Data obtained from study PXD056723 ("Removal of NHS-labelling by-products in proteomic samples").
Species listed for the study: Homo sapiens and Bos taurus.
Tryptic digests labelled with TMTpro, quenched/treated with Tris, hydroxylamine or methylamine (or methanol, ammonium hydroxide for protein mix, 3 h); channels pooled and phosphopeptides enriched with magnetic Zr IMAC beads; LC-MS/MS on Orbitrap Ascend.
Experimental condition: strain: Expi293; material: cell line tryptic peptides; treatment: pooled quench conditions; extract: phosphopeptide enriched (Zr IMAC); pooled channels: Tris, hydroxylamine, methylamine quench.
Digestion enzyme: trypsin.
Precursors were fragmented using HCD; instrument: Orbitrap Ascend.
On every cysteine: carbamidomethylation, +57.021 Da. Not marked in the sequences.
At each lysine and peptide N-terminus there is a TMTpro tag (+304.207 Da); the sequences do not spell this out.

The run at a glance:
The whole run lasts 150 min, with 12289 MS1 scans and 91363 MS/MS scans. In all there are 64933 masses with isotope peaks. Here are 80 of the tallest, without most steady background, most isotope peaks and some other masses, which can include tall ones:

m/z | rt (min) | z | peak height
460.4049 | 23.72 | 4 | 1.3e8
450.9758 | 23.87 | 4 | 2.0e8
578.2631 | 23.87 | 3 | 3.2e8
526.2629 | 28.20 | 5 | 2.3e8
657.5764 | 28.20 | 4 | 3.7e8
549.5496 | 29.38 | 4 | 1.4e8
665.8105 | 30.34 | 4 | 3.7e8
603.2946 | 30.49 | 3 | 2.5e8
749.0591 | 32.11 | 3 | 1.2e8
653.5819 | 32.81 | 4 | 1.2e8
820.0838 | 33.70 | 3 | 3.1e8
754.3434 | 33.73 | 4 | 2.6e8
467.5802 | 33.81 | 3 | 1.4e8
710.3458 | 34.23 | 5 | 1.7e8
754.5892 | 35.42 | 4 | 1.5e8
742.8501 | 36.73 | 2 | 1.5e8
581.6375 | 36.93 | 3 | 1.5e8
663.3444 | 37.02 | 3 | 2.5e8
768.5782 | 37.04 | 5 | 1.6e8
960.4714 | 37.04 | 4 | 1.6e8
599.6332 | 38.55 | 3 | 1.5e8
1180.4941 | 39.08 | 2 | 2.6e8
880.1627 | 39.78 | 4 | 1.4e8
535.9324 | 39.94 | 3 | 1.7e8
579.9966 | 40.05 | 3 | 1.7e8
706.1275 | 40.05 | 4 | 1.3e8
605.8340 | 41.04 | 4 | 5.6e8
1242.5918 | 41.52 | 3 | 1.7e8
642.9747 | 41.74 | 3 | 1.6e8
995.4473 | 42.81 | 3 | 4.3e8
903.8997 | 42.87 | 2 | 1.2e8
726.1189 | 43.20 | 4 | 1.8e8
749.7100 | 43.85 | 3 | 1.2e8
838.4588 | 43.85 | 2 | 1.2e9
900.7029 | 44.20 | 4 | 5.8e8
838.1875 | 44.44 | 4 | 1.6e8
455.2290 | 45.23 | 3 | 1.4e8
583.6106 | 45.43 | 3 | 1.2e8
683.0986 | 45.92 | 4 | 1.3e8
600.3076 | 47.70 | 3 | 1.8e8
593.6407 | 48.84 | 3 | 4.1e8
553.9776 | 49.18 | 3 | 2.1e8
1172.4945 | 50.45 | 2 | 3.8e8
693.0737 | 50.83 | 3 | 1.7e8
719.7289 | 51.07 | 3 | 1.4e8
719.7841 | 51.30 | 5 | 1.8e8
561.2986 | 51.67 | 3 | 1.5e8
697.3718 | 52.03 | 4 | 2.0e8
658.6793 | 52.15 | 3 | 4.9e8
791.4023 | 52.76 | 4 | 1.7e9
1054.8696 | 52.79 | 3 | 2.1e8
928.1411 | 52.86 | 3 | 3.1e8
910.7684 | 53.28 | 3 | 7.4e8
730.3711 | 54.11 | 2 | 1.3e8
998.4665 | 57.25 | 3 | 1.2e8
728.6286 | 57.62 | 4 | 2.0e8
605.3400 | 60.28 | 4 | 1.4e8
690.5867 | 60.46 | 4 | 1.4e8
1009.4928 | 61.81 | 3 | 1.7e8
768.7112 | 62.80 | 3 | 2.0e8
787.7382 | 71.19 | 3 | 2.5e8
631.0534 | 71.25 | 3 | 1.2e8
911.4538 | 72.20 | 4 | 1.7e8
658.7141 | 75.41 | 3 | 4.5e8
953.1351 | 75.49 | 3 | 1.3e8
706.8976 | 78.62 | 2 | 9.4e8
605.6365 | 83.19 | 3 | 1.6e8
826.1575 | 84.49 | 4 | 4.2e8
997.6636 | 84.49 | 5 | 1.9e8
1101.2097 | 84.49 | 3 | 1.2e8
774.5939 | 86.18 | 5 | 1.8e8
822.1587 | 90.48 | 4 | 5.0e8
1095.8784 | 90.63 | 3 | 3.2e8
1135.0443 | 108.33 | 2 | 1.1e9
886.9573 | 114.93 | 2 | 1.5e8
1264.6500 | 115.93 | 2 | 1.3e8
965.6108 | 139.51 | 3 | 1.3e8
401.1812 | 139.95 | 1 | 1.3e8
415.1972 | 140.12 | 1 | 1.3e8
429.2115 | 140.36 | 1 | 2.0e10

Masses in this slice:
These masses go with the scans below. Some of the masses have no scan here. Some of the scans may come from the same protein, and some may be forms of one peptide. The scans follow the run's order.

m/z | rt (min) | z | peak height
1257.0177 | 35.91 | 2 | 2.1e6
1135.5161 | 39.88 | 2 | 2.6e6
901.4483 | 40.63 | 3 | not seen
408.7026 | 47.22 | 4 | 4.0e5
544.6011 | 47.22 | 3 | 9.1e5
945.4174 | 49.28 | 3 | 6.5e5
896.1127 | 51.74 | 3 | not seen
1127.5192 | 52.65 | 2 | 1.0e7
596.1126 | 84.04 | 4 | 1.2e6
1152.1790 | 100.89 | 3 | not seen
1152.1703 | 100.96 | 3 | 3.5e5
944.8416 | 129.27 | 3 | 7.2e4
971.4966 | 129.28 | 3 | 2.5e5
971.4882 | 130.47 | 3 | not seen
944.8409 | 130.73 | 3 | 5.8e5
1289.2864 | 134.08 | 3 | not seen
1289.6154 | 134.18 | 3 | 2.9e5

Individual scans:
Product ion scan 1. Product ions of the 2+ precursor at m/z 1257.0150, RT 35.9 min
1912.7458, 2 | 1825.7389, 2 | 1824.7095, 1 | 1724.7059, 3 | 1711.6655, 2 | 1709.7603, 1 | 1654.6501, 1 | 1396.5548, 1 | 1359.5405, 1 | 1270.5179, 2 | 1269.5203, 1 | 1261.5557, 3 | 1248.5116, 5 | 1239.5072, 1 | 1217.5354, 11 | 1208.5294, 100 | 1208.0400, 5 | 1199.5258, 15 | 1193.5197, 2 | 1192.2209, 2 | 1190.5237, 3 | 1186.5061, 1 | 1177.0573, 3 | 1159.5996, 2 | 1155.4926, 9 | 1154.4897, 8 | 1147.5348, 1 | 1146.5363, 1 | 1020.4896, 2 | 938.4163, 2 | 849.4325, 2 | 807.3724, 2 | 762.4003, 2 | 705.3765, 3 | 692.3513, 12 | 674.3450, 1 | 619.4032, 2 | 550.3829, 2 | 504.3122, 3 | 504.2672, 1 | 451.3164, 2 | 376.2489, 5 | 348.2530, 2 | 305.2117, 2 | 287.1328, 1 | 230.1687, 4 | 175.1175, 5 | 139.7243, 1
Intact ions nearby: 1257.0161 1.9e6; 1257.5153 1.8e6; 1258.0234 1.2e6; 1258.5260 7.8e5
Assigned peaks: 175.1175: y(1); 692.3513: y(6); 807.3724: y(7); 938.4163: y(8); 1154.4897: y(10); 1269.5203: y(11); 376.2489: b(1); 705.3765: b(4); 762.4003: b(5); 849.4325: b(6); 1020.4896: b(8); 1359.5405: b(11); 287.1328: y(2)-NH3; 674.3450: y(6)-H2O; 1824.7095: y(18)-H3PO4; 1146.5363: b(10)-H3PO4; 1261.5557: b(11)-H3PO4; 348.2530: a(1); 1248.5116: p-NH3^2; 305.2117: tag ion; 1147.5348: b(10)-H3PO4 M+1; 1155.4926: y(10) M+1
Peptide matches:
  AQSNGSGNGS[Phospho]DSEMDTSSLER - secure
Source protein: Rho GTPase-activating protein 35 (ARHGAP35, Q9NRY4)

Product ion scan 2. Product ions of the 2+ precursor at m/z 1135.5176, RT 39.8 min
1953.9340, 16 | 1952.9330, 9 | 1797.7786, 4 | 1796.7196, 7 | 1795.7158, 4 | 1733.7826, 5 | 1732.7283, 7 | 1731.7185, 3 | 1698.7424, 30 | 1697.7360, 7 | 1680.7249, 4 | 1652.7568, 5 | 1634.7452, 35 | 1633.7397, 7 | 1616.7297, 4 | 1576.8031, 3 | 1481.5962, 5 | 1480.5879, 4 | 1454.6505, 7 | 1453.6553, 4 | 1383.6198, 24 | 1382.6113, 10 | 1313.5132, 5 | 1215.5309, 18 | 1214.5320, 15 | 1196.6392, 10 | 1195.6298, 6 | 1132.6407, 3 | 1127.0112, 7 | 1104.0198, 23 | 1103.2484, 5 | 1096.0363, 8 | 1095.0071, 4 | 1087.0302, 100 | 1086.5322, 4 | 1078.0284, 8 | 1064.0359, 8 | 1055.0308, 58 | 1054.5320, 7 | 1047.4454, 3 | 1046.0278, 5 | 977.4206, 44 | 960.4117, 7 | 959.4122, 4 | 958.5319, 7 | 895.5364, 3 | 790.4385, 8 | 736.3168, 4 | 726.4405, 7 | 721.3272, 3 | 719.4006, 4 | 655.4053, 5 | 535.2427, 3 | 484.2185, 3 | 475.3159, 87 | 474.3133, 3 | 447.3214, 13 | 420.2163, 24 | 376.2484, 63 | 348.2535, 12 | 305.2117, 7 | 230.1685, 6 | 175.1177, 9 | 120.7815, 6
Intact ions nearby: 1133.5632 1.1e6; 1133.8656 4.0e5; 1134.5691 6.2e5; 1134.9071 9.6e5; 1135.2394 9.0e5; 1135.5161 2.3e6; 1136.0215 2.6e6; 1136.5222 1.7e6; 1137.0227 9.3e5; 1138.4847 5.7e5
Assigned peaks: 175.1177: y(1); 420.2163: y(4); 535.2427: y(5); 736.3168: y(7); 977.4206: y(10); 1480.5879: y(15); 1795.7158: y(18); 376.2484: b(1); 475.3159: b(2); 719.4006: b(4); 790.4385: b(5); 958.5319: b(7); 959.4122: y(10)-H2O; 1214.5320: y(13)-H3PO4; 1382.6113: y(15)-H3PO4; 1453.6553: y(16)-H3PO4; 1697.7360: y(18)-H3PO4; 1731.7185: y(18)-CH4SO; 655.4053: b(4)-CH4SO; 726.4405: b(5)-CH4SO; 1195.6298: b(10)-H3PO4; 348.2535: a(1); 447.3214: a(2); 1086.5322: p-H3PO4^2; 1127.0112: p-NH3^2; 484.2185: internal PM[Oxidation]APA; 305.2117: tag ion; 1215.5309: y(13)-H3PO4 M+1; 1481.5962: y(15) M+1; 1796.7196: y(18) M+1
Peptide matches:
  AVPM[Oxidation]APAPAS[Phospho]PGSSNDSSAR - secure
Source protein: Microtubule-associated protein 1S (MAP1S, Q66K74)

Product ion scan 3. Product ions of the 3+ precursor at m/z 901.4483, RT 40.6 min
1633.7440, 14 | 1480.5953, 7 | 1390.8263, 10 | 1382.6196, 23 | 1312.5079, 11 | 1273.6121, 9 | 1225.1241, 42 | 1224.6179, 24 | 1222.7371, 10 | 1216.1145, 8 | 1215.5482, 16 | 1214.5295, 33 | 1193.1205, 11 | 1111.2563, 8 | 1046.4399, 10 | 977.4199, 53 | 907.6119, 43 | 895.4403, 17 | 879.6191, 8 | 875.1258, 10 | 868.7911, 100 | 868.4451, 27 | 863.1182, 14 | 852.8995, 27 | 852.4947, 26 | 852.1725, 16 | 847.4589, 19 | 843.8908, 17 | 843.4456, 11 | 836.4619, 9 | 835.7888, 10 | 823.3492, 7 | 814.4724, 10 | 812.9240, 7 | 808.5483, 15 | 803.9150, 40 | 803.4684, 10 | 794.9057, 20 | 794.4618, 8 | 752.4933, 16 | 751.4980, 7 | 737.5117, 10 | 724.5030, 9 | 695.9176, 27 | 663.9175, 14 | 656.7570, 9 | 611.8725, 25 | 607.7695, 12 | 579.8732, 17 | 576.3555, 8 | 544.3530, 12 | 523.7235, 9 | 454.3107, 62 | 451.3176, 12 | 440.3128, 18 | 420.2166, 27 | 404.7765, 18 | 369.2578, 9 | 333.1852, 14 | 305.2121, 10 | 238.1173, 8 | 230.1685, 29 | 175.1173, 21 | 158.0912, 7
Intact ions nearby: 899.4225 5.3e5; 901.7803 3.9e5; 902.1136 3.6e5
Against scan 2, this peptide measures about 432.30 Da heavier. Shared peaks include scan 2's y(1), y(4), y(10) and y(15). Moved by the same mass: scan 2's b(1) to 808.5483 (b(2) here), b(2) to 907.6119 (b(3) here), b(5) to 1222.7371 (b(6) here), b(7) to 1390.8263 (b(8) here).
Assigned peaks: 175.1173: y(1); 333.1852: y(3); 420.2166: y(4); 823.3492: y(8); 977.4199: y(10); 1312.5079: y(13); 656.7570: y(13)^2; 1480.5953: y(15); 737.5117: b(1); 369.2578: b(1)^2; 808.5483: b(2); 404.7765: b(2)^2; 907.6119: b(3); 454.3107: b(3)^2; 576.3555: b(5)^2; 1222.7371: b(6); 611.8725: b(6)^2; 1390.8263: b(8); 695.9176: b(8)^2; 158.0912: y(1)-NH3; 1046.4399: y(11)-H3PO4; 523.7235: y(11)-H3PO4^2; 1214.5295: y(13)-H3PO4; 607.7695: y(13)-H3PO4^2; 1382.6196: y(15)-H3PO4; 814.4724: b(11)-H3PO4^2; 879.6191: a(3); 868.7911: p-H3PO4^3; 895.4403: p-H2O^3; 305.2121: tag ion
Peptide matches:
  KAVPM[Oxidation]APAPAS[Phospho]PGSSNDSSAR - secure
Source protein: Microtubule-associated protein 1S (MAP1S, Q66K74)

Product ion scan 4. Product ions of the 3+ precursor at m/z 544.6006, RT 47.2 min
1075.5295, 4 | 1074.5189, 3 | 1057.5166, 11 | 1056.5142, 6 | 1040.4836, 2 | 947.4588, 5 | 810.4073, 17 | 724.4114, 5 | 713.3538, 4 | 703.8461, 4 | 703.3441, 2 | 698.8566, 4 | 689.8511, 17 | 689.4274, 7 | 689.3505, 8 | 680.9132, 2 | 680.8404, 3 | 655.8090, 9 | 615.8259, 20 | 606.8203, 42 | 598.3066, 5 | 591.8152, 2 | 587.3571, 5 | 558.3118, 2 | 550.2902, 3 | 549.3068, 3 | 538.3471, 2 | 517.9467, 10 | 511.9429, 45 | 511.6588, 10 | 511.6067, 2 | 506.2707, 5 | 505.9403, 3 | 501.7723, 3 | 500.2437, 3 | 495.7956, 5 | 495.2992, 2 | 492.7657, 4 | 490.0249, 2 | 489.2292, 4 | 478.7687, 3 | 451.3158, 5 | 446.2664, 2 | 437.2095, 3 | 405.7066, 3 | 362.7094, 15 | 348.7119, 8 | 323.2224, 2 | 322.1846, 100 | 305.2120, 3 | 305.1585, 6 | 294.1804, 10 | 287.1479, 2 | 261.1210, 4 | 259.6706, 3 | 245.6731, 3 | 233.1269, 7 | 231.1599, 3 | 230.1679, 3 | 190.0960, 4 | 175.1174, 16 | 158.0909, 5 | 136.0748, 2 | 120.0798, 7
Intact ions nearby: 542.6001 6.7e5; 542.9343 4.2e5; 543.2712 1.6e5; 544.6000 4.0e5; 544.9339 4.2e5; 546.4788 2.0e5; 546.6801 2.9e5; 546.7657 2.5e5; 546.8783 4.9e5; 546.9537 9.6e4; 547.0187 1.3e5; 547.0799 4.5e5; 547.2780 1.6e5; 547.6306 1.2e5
Assigned peaks: 175.1174: y(1); 322.1846: y(2); 437.2095: y(3); 550.2902: y(4); 713.3538: y(5); 810.4073: y(6); 405.7066: y(6)^2; 947.4588: y(7); 231.1599: b(1)^2; 259.6706: b(2)^2; 655.8090: b(8)^2; 158.0909: y(1)-NH3; 305.1585: y(2)-NH3; 587.3571: b(3)-H3PO4; 294.1804: b(3)-H3PO4^2; 724.4114: b(4)-H3PO4; 362.7094: b(4)-H3PO4^2; 492.7657: b(6)-H3PO4^2; 549.3068: b(7)-H3PO4^2; 606.8203: b(8)-H3PO4^2; 511.9429: p-H3PO4^3; 233.1269: internal PY-CO; 261.1210: internal PY; 489.2292: internal PYID; 120.0798: imm F; 136.0748: imm Y; 305.2120: tag ion
Peptide matches:
  RGS[Phospho]HPYIDFR - secure
Source protein: High affinity 3',5'-cyclic-AMP phosphodiesterase 7A (PDE7A, Q13946)

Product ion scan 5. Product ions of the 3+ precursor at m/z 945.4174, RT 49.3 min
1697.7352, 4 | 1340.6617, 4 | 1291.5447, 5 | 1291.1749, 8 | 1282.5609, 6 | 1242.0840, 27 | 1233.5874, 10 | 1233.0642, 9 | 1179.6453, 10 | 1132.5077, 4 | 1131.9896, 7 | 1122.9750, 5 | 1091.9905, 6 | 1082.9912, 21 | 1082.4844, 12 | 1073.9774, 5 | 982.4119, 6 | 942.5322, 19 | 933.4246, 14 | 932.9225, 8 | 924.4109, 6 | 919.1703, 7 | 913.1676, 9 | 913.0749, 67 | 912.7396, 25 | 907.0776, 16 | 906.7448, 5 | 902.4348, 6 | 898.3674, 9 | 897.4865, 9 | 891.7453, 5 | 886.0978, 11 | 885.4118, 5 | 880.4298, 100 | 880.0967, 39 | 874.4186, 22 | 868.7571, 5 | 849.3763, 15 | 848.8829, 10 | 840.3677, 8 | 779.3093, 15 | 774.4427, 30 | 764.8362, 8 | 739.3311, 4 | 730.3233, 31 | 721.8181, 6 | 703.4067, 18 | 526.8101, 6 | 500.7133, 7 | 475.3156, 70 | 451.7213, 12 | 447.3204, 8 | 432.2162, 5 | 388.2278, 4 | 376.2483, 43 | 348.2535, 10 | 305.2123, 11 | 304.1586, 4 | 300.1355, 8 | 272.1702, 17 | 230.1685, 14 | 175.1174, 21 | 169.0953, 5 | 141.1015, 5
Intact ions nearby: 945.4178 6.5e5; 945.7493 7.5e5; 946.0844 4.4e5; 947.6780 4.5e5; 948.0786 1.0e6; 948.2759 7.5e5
Assigned peaks: 175.1174: y(1); 304.1586: y(2); 432.2162: y(3); 500.7133: y(8)^2; 779.3093: y(14)^2; 376.2483: b(1); 475.3156: b(2); 703.4067: b(4); 774.4427: b(5); 942.5322: b(7); 902.4348: y(8)-H3PO4; 451.7213: y(8)-H3PO4^2; 730.3233: y(14)-H3PO4^2; 1179.6453: b(10)-H3PO4; 348.2535: a(1); 447.3204: a(2); 300.1355: internal PMA; 305.2123: tag ion
Peptide matches:
  AVPMAPAPAS[Phospho]PGSSNDSSARS[Phospho]QER - outside chance
  AVPMAPAPAS[Phospho]PGSSNDS[Phospho]SARSQER - outside chance
  AVPMAPAPAS[Phospho]PGSSNDSS[Phospho]ARSQER - outside chance
The peaks do not settle the modification site.
Source protein: Microtubule-associated protein 1S (MAP1S, Q66K74)

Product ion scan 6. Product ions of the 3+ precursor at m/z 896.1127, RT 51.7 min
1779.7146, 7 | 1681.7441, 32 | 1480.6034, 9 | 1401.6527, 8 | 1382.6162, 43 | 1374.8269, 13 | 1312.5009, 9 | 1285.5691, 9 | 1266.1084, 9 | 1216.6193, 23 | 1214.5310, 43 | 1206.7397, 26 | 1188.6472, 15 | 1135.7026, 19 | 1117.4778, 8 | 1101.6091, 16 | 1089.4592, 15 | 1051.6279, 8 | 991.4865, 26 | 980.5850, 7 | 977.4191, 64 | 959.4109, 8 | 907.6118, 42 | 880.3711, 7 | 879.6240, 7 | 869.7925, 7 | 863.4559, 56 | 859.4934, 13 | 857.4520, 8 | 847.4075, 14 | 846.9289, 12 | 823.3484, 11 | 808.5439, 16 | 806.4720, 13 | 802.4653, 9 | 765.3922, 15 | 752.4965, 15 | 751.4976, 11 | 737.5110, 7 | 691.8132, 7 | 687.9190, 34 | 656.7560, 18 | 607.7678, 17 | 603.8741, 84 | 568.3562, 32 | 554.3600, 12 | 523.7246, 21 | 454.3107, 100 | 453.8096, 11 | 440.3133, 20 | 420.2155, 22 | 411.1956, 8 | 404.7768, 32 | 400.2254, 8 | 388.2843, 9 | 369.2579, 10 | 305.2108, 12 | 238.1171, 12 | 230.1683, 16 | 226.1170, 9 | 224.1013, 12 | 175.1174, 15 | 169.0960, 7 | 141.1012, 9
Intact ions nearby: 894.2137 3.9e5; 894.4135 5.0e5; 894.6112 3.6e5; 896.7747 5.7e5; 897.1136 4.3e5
Against scan 3, this peptide measures about 16.01 Da lighter. Shared peaks include that scan's b(3)^2, y(1), y(4), y(8), y(10), y(13), y(13)^2 and y(15). Shifted by that mass, divided by the ion's charge: scan 3's b(5)^2 to 568.3562, b(6) to 1206.7397, b(6)^2 to 603.8741, b(8) to 1374.8269, b(8)^2 to 687.9190.
Assigned peaks: 175.1174: y(1); 420.2155: y(4); 823.3484: y(8); 880.3711: y(9); 977.4191: y(10); 1312.5009: y(13); 656.7560: y(13)^2; 1480.6034: y(15); 1779.7146: y(18); 737.5110: b(1); 369.2579: b(1)^2; 808.5439: b(2); 404.7768: b(2)^2; 907.6118: b(3); 454.3107: b(3)^2; 1135.7026: b(5); 568.3562: b(5)^2; 1206.7397: b(6); 603.8741: b(6)^2; 1374.8269: b(8); 687.9190: b(8)^2; 959.4109: y(10)-H2O; 523.7246: y(11)-H3PO4^2; 1117.4778: y(12)-H3PO4; 1214.5310: y(13)-H3PO4; 607.7678: y(13)-H3PO4^2; 1285.5691: y(14)-H3PO4; 1382.6162: y(15)-H3PO4; 691.8132: y(15)-H3PO4^2; 1681.7441: y(18)-H3PO4; 806.4720: b(11)-H3PO4^2; 879.6240: a(3); 863.4559: p-H3PO4^3; 141.1012: internal AP-CO; 169.0960: internal AP; 305.2108: tag ion
Peptide matches:
  KAVPMAPAPAS[Phospho]PGSSNDSSAR - secure
Source protein: Microtubule-associated protein 1S (MAP1S, Q66K74)

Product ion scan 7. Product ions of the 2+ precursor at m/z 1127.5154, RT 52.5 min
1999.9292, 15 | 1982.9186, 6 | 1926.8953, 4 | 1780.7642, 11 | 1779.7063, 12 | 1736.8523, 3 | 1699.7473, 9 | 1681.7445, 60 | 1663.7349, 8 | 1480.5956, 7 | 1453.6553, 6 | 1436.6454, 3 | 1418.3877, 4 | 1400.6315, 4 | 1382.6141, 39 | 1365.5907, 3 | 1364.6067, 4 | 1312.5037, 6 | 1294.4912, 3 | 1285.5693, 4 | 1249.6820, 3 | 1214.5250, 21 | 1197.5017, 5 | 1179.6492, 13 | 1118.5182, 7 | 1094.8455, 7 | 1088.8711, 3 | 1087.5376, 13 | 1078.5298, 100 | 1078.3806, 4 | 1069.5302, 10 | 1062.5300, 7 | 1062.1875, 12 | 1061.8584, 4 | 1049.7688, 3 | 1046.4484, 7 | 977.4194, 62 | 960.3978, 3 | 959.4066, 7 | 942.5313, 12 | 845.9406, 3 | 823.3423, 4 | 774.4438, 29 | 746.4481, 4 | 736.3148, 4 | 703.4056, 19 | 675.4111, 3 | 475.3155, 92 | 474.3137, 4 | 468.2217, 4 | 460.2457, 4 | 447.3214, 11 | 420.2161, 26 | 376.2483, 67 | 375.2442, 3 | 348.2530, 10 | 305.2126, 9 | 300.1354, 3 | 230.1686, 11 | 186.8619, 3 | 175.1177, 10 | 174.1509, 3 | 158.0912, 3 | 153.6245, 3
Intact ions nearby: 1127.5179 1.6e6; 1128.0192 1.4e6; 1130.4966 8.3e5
Compared with scan 2, the neutral mass is about 16.00 Da lighter. Recurring here: that scan's b(1), b(2), y(1), y(4), y(7), y(10) and y(15). Moved by the same mass: that scan's b(4) to 703.4056, b(5) to 774.4438, b(7) to 942.5313, y(18) to 1779.7063.
Assigned peaks: 175.1177: y(1); 420.2161: y(4); 736.3148: y(7); 823.3423: y(8); 977.4194: y(10); 1312.5037: y(13); 1480.5956: y(15); 1779.7063: y(18); 376.2483: b(1); 475.3155: b(2); 703.4056: b(4); 774.4438: b(5); 942.5313: b(7); 158.0912: y(1)-NH3; 959.4066: y(10)-H2O; 960.3978: y(10)-NH3; 1046.4484: y(11)-H3PO4; 1214.5250: y(13)-H3PO4; 1294.4912: y(13)-H2O; 1285.5693: y(14)-H3PO4; 1382.6141: y(15)-H3PO4; 1453.6553: y(16)-H3PO4; 1681.7445: y(18)-H3PO4; 1179.6492: b(10)-H3PO4; 1736.8523: b(16)-H3PO4; 348.2530: a(1); 447.3214: a(2); 675.4111: a(4); 746.4481: a(5); 1078.5298: p-H3PO4^2; 1118.5182: p-H2O^2; 300.1354: internal PMA; 468.2217: internal PMAPA; 305.2126: tag ion
Peptide matches:
  AVPMAPAPAS[Phospho]PGSSNDSSAR - secure
Source protein: Microtubule-associated protein 1S (MAP1S, Q66K74)

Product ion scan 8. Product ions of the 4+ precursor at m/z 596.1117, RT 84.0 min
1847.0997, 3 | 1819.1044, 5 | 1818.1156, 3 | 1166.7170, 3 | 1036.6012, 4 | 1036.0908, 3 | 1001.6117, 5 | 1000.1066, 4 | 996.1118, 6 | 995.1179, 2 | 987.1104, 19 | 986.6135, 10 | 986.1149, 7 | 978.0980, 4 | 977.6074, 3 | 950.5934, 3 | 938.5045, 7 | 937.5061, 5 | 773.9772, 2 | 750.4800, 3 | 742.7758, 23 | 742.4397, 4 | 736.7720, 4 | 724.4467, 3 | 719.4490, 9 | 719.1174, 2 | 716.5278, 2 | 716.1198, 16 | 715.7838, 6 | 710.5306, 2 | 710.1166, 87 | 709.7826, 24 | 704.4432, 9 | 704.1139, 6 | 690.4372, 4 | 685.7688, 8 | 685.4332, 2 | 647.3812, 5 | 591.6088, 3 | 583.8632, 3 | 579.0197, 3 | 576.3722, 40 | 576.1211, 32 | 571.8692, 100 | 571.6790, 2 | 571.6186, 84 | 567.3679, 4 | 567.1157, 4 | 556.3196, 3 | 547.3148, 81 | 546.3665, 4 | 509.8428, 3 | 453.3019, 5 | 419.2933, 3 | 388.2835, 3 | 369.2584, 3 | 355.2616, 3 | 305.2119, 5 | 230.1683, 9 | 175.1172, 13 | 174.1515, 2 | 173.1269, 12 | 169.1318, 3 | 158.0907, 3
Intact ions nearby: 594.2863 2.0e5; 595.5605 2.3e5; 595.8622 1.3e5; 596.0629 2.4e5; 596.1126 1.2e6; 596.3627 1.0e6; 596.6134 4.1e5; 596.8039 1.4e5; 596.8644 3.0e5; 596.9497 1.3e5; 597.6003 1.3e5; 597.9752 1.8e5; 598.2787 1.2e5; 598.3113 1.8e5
Assigned peaks: 175.1172: y(1); 647.3812: y(5); 1166.7170: y(7); 583.8632: y(7)^2; 369.2584: b(1)^2; 579.0197: b(7)^3; 158.0907: y(1)-NH3; 724.4467: y(10)-H3PO4^2; 773.9772: y(11)-H3PO4^2; 453.3019: b(3)-H3PO4^2; 509.8428: b(4)-H3PO4^2; 571.6186: p-H3PO4^4; 591.6088: p-H2O^4; 305.2119: tag ion; 571.8692: p-H3PO4^4 M+1
Peptide matches:
  KVS[Phospho]IVSKPVLYR - secure
Source protein: Rho GTPase-activating protein 35 (ARHGAP35, Q9NRY4)

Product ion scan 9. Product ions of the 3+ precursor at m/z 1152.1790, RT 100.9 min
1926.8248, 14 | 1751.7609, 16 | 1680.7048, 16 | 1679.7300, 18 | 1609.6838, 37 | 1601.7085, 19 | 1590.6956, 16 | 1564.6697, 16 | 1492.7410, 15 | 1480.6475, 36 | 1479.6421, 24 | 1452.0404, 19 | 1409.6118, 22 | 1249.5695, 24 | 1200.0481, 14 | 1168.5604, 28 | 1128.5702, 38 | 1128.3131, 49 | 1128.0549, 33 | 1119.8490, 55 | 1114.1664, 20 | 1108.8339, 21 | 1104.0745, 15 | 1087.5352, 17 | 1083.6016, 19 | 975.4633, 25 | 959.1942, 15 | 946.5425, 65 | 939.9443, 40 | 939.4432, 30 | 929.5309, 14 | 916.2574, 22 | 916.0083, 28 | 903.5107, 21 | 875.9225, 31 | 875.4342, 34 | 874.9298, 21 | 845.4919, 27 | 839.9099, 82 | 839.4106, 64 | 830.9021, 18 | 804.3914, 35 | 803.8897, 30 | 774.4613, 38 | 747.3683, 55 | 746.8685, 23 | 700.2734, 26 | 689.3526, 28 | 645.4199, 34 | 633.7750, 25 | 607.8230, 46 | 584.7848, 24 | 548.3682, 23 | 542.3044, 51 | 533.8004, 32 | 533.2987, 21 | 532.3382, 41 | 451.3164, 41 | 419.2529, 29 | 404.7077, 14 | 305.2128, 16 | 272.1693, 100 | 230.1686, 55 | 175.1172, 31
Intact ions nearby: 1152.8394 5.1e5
Assigned peaks: 175.1172: y(1); 272.1693: y(2); 700.2734: y(5); 419.2529: b(1); 532.3382: b(2); 645.4199: b(3); 774.4613: b(4); 845.4919: b(5); 946.5425: b(6); 1083.6016: b(7); 542.3044: b(7)^2; 607.8230: b(8)^2; 689.3526: b(9)^2; 1492.7410: b(10); 746.8685: b(10)^2; 803.8897: b(11)^2; 839.4106: b(12)^2; 874.9298: b(13)^2; 939.4432: b(14)^2; 1479.6421: y(13)-H3PO4; 1679.7300: y(15)-H3PO4; 533.2987: b(7)-H2O^2; 830.9021: b(12)-NH3^2; 305.2128: tag ion; 804.3914: b(11)^2 M+1; 839.9099: b(12)^2 M+1; 875.4342: b(13)^2 M+1; 939.9443: b(14)^2 M+1; 1480.6475: y(13)-H3PO4 M+1
Peptide matches:
  NIIEATHMYDNAAEACSTTEEVFNS[Phospho]PR - probable
Source protein: Rho GTPase-activating protein 35 (ARHGAP35, Q9NRY4)

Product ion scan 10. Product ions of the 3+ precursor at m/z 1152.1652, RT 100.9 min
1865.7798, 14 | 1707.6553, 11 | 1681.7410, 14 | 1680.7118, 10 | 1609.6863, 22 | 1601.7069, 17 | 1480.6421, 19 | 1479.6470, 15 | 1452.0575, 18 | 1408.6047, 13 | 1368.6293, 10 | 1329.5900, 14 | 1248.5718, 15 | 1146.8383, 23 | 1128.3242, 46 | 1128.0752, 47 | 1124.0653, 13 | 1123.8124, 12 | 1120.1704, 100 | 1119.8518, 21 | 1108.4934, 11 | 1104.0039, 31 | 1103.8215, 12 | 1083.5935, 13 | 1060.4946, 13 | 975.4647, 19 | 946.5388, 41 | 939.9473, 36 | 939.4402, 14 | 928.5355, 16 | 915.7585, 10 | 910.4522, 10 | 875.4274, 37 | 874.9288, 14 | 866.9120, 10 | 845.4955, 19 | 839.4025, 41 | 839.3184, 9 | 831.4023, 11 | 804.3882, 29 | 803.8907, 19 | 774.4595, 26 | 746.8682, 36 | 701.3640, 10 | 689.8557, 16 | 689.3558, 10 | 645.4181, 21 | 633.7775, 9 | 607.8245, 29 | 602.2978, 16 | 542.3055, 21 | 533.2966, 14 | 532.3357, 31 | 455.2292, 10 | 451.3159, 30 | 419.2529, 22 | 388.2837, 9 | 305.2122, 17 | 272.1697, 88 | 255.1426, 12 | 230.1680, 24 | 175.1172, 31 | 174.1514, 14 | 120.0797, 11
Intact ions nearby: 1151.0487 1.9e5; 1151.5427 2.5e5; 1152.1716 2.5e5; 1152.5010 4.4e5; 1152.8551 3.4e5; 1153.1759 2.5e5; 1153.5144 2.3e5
Same precursor as scan 9 and at about the same time. Recurring here: scan 9's b(9)^2, b(10)^2, b(11)^2, b(12)^2, b(13)^2, b(14)^2, y(1) and y(2).
Assigned peaks: 175.1172: y(1); 272.1697: y(2); 419.2529: b(1); 532.3357: b(2); 645.4181: b(3); 774.4595: b(4); 845.4955: b(5); 946.5388: b(6); 1083.5935: b(7); 542.3055: b(7)^2; 607.8245: b(8)^2; 689.3558: b(9)^2; 746.8682: b(10)^2; 803.8907: b(11)^2; 839.4025: b(12)^2; 874.9288: b(13)^2; 939.4402: b(14)^2; 255.1426: y(2)-NH3; 455.2292: y(4)-H3PO4; 602.2978: y(5)-H3PO4; 701.3640: y(6)-H3PO4; 1060.4946: y(9)-H3PO4; 1248.5718: y(11)-H3PO4; 1408.6047: y(12)-H3PO4; 1479.6470: y(13)-H3PO4; 928.5355: b(6)-H2O; 533.2966: b(7)-H2O^2; 120.0797: imm F; 305.2122: tag ion; 804.3882: b(11)^2 M+1; 1480.6421: y(13)-H3PO4 M+1
Peptide matches:
  NIIEATHMYDNAAEACSTTEEVFNS[Phospho]PR - secure
Source protein: Rho GTPase-activating protein 35 (ARHGAP35, Q9NRY4)

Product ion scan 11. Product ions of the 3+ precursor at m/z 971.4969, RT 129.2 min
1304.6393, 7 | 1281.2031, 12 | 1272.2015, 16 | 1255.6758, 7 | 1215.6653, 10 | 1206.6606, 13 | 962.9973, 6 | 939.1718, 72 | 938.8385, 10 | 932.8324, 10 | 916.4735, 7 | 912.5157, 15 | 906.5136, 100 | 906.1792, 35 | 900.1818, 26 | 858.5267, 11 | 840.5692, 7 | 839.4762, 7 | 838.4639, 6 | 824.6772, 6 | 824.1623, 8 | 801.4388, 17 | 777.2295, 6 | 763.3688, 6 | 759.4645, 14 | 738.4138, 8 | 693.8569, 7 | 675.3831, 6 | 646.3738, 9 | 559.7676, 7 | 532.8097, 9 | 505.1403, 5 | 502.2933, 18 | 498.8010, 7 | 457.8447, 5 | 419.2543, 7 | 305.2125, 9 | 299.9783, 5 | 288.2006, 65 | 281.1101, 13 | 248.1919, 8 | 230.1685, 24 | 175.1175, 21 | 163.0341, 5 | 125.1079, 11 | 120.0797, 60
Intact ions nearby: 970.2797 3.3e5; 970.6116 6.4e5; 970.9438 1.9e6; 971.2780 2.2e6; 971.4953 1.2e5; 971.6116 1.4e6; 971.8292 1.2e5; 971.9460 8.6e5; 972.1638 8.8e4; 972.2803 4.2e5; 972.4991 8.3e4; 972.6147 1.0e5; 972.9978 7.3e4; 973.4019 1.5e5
Assigned peaks: 175.1175: y(1); 288.2006: y(2); 502.2933: y(4); 801.4388: y(7); 916.4735: y(8); 419.2543: b(1); 646.3738: b(3); 759.4645: b(4); 858.5267: b(5); 1304.6393: b(18)-NH3^2; 938.8385: p-H3PO4^3; 305.2125: tag ion
Peptide matches:
  NLNLVS[Phospho]STAS[Phospho]IKDLADVDLR - outside chance
  NLNLVS[Phospho]S[Phospho]TASIKDLADVDLR - outside chance
  NLNLVSS[Phospho]TAS[Phospho]IKDLADVDLR - outside chance
  NLNLVS[Phospho]ST[Phospho]ASIKDLADVDLR - outside chance
The peaks do not settle the modification site.
Source protein: Rho GTPase-activating protein 35 (ARHGAP35, Q9NRY4)

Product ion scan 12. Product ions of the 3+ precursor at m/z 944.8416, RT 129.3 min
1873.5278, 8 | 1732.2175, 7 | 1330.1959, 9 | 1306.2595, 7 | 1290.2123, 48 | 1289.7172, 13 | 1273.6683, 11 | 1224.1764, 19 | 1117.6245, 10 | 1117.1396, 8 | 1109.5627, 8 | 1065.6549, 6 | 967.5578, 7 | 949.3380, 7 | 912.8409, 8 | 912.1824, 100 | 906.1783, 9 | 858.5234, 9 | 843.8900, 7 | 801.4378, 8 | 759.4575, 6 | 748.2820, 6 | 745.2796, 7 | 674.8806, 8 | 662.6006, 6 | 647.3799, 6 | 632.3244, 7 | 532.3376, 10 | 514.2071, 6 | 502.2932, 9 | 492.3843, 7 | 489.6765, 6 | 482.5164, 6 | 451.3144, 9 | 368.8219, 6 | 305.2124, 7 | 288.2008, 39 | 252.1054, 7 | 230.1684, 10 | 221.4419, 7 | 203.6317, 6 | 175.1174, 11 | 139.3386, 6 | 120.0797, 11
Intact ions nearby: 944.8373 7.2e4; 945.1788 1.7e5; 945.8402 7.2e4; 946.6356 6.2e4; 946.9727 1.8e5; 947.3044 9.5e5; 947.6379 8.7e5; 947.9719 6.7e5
Assigned peaks: 175.1174: y(1); 288.2008: y(2); 502.2932: y(4); 801.4378: y(7); 674.8806: y(9)^2; 532.3376: b(2); 759.4575: b(4); 858.5234: b(5); 1273.6683: b(10)-H3PO4; 967.5578: b(13)-H3PO4^2; 1117.1396: b(16)-H3PO4^2; 1224.1764: b(18)-H3PO4^2; 912.1824: p-H3PO4^3; 305.2124: tag ion
Peptide matches:
  NLNLVS[Phospho]STASIKDLADVDLR - outside chance
  NLNLVSS[Phospho]TASIKDLADVDLR - outside chance
  NLNLVSSTAS[Phospho]IKDLADVDLR - outside chance
  NLNLVSST[Phospho]ASIKDLADVDLR - outside chance
The peaks do not settle the modification site.
Source protein: Rho GTPase-activating protein 35 (ARHGAP35, Q9NRY4)

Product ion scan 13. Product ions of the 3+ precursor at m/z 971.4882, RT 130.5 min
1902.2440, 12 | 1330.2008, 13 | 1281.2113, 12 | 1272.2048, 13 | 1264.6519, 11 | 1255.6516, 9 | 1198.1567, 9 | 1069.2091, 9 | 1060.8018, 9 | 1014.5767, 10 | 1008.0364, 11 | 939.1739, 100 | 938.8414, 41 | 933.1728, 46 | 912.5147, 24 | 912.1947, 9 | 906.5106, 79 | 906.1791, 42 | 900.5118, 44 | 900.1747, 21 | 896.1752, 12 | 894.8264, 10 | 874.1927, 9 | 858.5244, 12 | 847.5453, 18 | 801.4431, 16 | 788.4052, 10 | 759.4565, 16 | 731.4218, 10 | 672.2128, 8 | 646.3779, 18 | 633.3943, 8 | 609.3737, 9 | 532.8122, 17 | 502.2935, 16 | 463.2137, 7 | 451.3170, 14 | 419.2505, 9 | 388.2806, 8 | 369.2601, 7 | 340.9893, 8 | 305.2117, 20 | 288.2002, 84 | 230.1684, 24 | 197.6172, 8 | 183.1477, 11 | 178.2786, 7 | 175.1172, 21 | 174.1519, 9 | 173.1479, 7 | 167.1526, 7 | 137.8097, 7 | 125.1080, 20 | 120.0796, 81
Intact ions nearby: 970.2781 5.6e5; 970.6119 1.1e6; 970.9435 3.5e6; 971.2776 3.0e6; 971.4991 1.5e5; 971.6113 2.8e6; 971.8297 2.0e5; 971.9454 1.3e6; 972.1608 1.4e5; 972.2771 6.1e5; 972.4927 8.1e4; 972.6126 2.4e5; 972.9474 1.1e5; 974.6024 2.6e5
Assigned peaks: 175.1172: y(1); 288.2002: y(2); 502.2935: y(4); 801.4431: y(7); 731.4218: y(10)^2; 419.2505: b(1); 646.3779: b(3); 759.4565: b(4); 858.5244: b(5); 1255.6516: b(17)^2; 1014.5767: b(7)-H3PO4; 938.8414: p-H3PO4^3; 305.2117: tag ion; 939.1739: p-H3PO4^3 M+1
Peptide matches:
  NLNLVS[Phospho]STAS[Phospho]IKDLADVDLR - outside chance
  NLNLVSS[Phospho]TAS[Phospho]IKDLADVDLR - outside chance
  NLNLVS[Phospho]ST[Phospho]ASIKDLADVDLR - outside chance
  NLNLVS[Phospho]S[Phospho]TASIKDLADVDLR - outside chance
The peaks do not settle the modification site.
Source protein: Rho GTPase-activating protein 35 (ARHGAP35, Q9NRY4), if the peptide is right

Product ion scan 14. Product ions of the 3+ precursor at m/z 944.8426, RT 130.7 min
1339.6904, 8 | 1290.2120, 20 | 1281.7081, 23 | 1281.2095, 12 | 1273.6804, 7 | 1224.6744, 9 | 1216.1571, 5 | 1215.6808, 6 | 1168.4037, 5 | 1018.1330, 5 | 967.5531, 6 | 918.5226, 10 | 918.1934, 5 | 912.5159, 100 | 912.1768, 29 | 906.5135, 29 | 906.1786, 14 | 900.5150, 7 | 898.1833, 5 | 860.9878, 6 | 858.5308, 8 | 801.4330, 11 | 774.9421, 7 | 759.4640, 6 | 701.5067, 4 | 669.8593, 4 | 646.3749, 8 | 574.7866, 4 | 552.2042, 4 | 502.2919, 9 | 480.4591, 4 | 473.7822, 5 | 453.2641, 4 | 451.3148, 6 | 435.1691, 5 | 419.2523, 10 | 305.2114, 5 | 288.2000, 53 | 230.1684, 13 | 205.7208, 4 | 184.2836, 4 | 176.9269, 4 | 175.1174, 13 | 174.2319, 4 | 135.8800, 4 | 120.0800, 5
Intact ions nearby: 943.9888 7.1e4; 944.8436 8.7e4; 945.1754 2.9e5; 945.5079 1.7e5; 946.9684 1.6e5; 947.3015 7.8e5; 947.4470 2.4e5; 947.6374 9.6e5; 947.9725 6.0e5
Assigned peaks: 175.1174: y(1); 288.2000: y(2); 502.2919: y(4); 801.4330: y(7); 774.9421: y(11)^2; 860.9878: y(13)^2; 419.2523: b(1); 646.3749: b(3); 759.4640: b(4); 858.5308: b(5); 1273.6804: b(10)-H3PO4; 967.5531: b(13)-H3PO4^2; 912.1768: p-H3PO4^3; 305.2114: tag ion
Peptide matches:
  NLNLVSS[Phospho]TASIKDLADVDLR - uncertain
  NLNLVS[Phospho]STASIKDLADVDLR - uncertain
The peaks do not settle the modification site.
Source protein: Rho GTPase-activating protein 35 (ARHGAP35, Q9NRY4)

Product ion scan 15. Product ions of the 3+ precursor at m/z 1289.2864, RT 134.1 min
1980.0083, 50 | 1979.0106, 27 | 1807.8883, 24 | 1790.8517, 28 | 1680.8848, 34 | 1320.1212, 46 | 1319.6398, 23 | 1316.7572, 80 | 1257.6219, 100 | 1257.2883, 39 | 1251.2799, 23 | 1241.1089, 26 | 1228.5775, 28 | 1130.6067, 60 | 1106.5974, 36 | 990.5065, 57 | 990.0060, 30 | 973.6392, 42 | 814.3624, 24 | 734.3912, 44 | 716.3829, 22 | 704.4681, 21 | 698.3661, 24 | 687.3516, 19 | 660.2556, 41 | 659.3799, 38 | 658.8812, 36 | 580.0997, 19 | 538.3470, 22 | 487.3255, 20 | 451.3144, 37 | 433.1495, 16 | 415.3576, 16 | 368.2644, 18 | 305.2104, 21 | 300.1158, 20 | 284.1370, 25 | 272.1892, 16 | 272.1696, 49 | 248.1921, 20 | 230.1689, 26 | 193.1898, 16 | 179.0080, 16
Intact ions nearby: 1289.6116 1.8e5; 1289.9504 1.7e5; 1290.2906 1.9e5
Assigned peaks: 272.1696: y(2); 704.4681: y(3); 973.6392: y(6); 487.3255: y(6)^2; 1316.7572: y(9); 658.8812: y(9)^2; 1979.0106: y(15); 990.0060: y(15)^2; 1319.6398: y(21)^2; 1228.5775: b(8); 734.3912: b(5)-H3PO4; 814.3624: b(5)-H2O; 1130.6067: b(8)-H3PO4; 300.1158: internal DPS; 660.2556: internal PQDGFD; 305.2104: tag ion; 659.3799: y(9)^2 M+1; 990.5065: y(15)^2 M+1; 1980.0083: y(15) M+1
Peptide matches:
  SVSSS[Phospho]PWLPQDGFDPSDYAEPMDAVVKPR - uncertain
  SVS[Phospho]SSPWLPQDGFDPSDYAEPMDAVVKPR - outside chance
  SVSS[Phospho]SPWLPQDGFDPSDYAEPMDAVVKPR - outside chance
  S[Phospho]VSSSPWLPQDGFDPSDYAEPMDAVVKPR - outside chance
The peaks do not settle the modification site.
Source protein: Rho GTPase-activating protein 35 (ARHGAP35, Q9NRY4)

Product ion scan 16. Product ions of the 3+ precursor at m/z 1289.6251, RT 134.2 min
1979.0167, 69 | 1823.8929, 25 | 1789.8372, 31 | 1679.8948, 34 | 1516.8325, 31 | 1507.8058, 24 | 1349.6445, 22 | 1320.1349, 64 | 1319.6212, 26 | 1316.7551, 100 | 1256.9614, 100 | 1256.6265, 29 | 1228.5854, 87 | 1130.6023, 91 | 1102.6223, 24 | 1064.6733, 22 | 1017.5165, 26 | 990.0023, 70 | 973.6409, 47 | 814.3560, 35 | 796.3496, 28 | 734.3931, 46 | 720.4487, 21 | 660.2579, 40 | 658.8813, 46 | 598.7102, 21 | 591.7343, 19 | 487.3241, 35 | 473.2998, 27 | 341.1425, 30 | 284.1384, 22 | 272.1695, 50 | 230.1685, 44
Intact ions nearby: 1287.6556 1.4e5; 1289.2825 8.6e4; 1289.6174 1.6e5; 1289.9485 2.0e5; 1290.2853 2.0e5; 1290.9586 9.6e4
Assigned peaks: 272.1695: y(2); 973.6409: y(6); 487.3241: y(6)^2; 1316.7551: y(9); 658.8813: y(9)^2; 1516.8325: y(11); 1679.8948: y(12); 1979.0167: y(15); 990.0023: y(15)^2; 1319.6212: y(21)^2; 1228.5854: b(8); 473.2998: b(2)-H3PO4; 734.3931: b(5)-H3PO4; 814.3560: b(5)-H2O; 1017.5165: b(7)-H3PO4; 1130.6023: b(8)-H3PO4; 1789.8372: b(14)-H3PO4; 1256.6265: p-H3PO4^3; 284.1384: internal PW; 341.1425: internal PQD; 660.2579: internal PQDGFD; 1256.9614: p-H3PO4^3 M+1
Peptide matches:
  S[Phospho]VSSSPWLPQDGFDPSDYAEPMDAVVKPR with an M+1 precursor - uncertain
  SVSSS[Phospho]PWLPQDGFDPSDYAEPMDAVVKPR with an M+1 precursor - outside chance
  SVS[Phospho]SSPWLPQDGFDPSDYAEPMDAVVKPR with an M+1 precursor - outside chance
  SVSS[Phospho]SPWLPQDGFDPSDYAEPMDAVVKPR with an M+1 precursor - outside chance
The peaks do not settle the modification site.
Source protein: Rho GTPase-activating protein 35 (ARHGAP35, Q9NRY4)

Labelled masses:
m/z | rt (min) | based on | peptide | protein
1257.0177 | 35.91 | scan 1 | AQSNGSGNGS[Phospho]DSEMDTSSLER | ARHGAP35
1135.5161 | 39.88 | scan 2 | AVPM[Oxidation]APAPAS[Phospho]PGSSNDSSAR | MAP1S
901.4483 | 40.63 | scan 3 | KAVPM[Oxidation]APAPAS[Phospho]PGSSNDSSAR | MAP1S
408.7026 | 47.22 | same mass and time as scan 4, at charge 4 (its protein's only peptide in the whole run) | RGS[Phospho]HPYIDFR | PDE7A (rests on one peptide)
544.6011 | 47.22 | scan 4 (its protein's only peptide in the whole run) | RGS[Phospho]HPYIDFR | PDE7A (rests on one peptide)
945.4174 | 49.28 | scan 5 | AVPMAPAPAS[Phospho]PGSSNDSSARS[Phospho]QER (site uncertain) | MAP1S
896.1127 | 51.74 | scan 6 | KAVPMAPAPAS[Phospho]PGSSNDSSAR | MAP1S
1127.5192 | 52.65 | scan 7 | AVPMAPAPAS[Phospho]PGSSNDSSAR | MAP1S
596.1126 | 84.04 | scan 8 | KVS[Phospho]IVSKPVLYR | ARHGAP35
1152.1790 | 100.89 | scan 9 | NIIEATHMYDNAAEACSTTEEVFNS[Phospho]PR | ARHGAP35
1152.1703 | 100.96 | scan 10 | NIIEATHMYDNAAEACSTTEEVFNS[Phospho]PR | ARHGAP35
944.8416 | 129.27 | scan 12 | NLNLVS[Phospho]STASIKDLADVDLR (site uncertain) | ARHGAP35
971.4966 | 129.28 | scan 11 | NLNLVS[Phospho]STAS[Phospho]IKDLADVDLR (site uncertain) | ARHGAP35
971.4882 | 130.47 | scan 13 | NLNLVS[Phospho]STAS[Phospho]IKDLADVDLR (only a guess) | ARHGAP35, if the peptide is right
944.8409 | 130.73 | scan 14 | NLNLVSS[Phospho]TASIKDLADVDLR (site uncertain) | ARHGAP35
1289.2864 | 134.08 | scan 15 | SVSSS[Phospho]PWLPQDGFDPSDYAEPMDAVVKPR (site uncertain) | ARHGAP35
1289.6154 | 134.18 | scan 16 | S[Phospho]VSSSPWLPQDGFDPSDYAEPMDAVVKPR with an M+1 precursor (site uncertain) | ARHGAP35

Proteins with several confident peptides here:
- Scans 1, 8, 9, 10, 11, 12, 14, 15 and 16: 5 peptides of Rho GTPase-activating protein 35 (ARHGAP35, Q9NRY4). These scans cover residues 764-783, 946-972, 1070-1098, 1125-1145 and 1148-1159 of its 1499 residues. Scan 13 may belong here too.
- Scans 2, 3, 5, 6 and 7: 3 peptides of Microtubule-associated protein 1S (MAP1S, Q66K74). These scans cover residues 749-773 of its 1059 residues.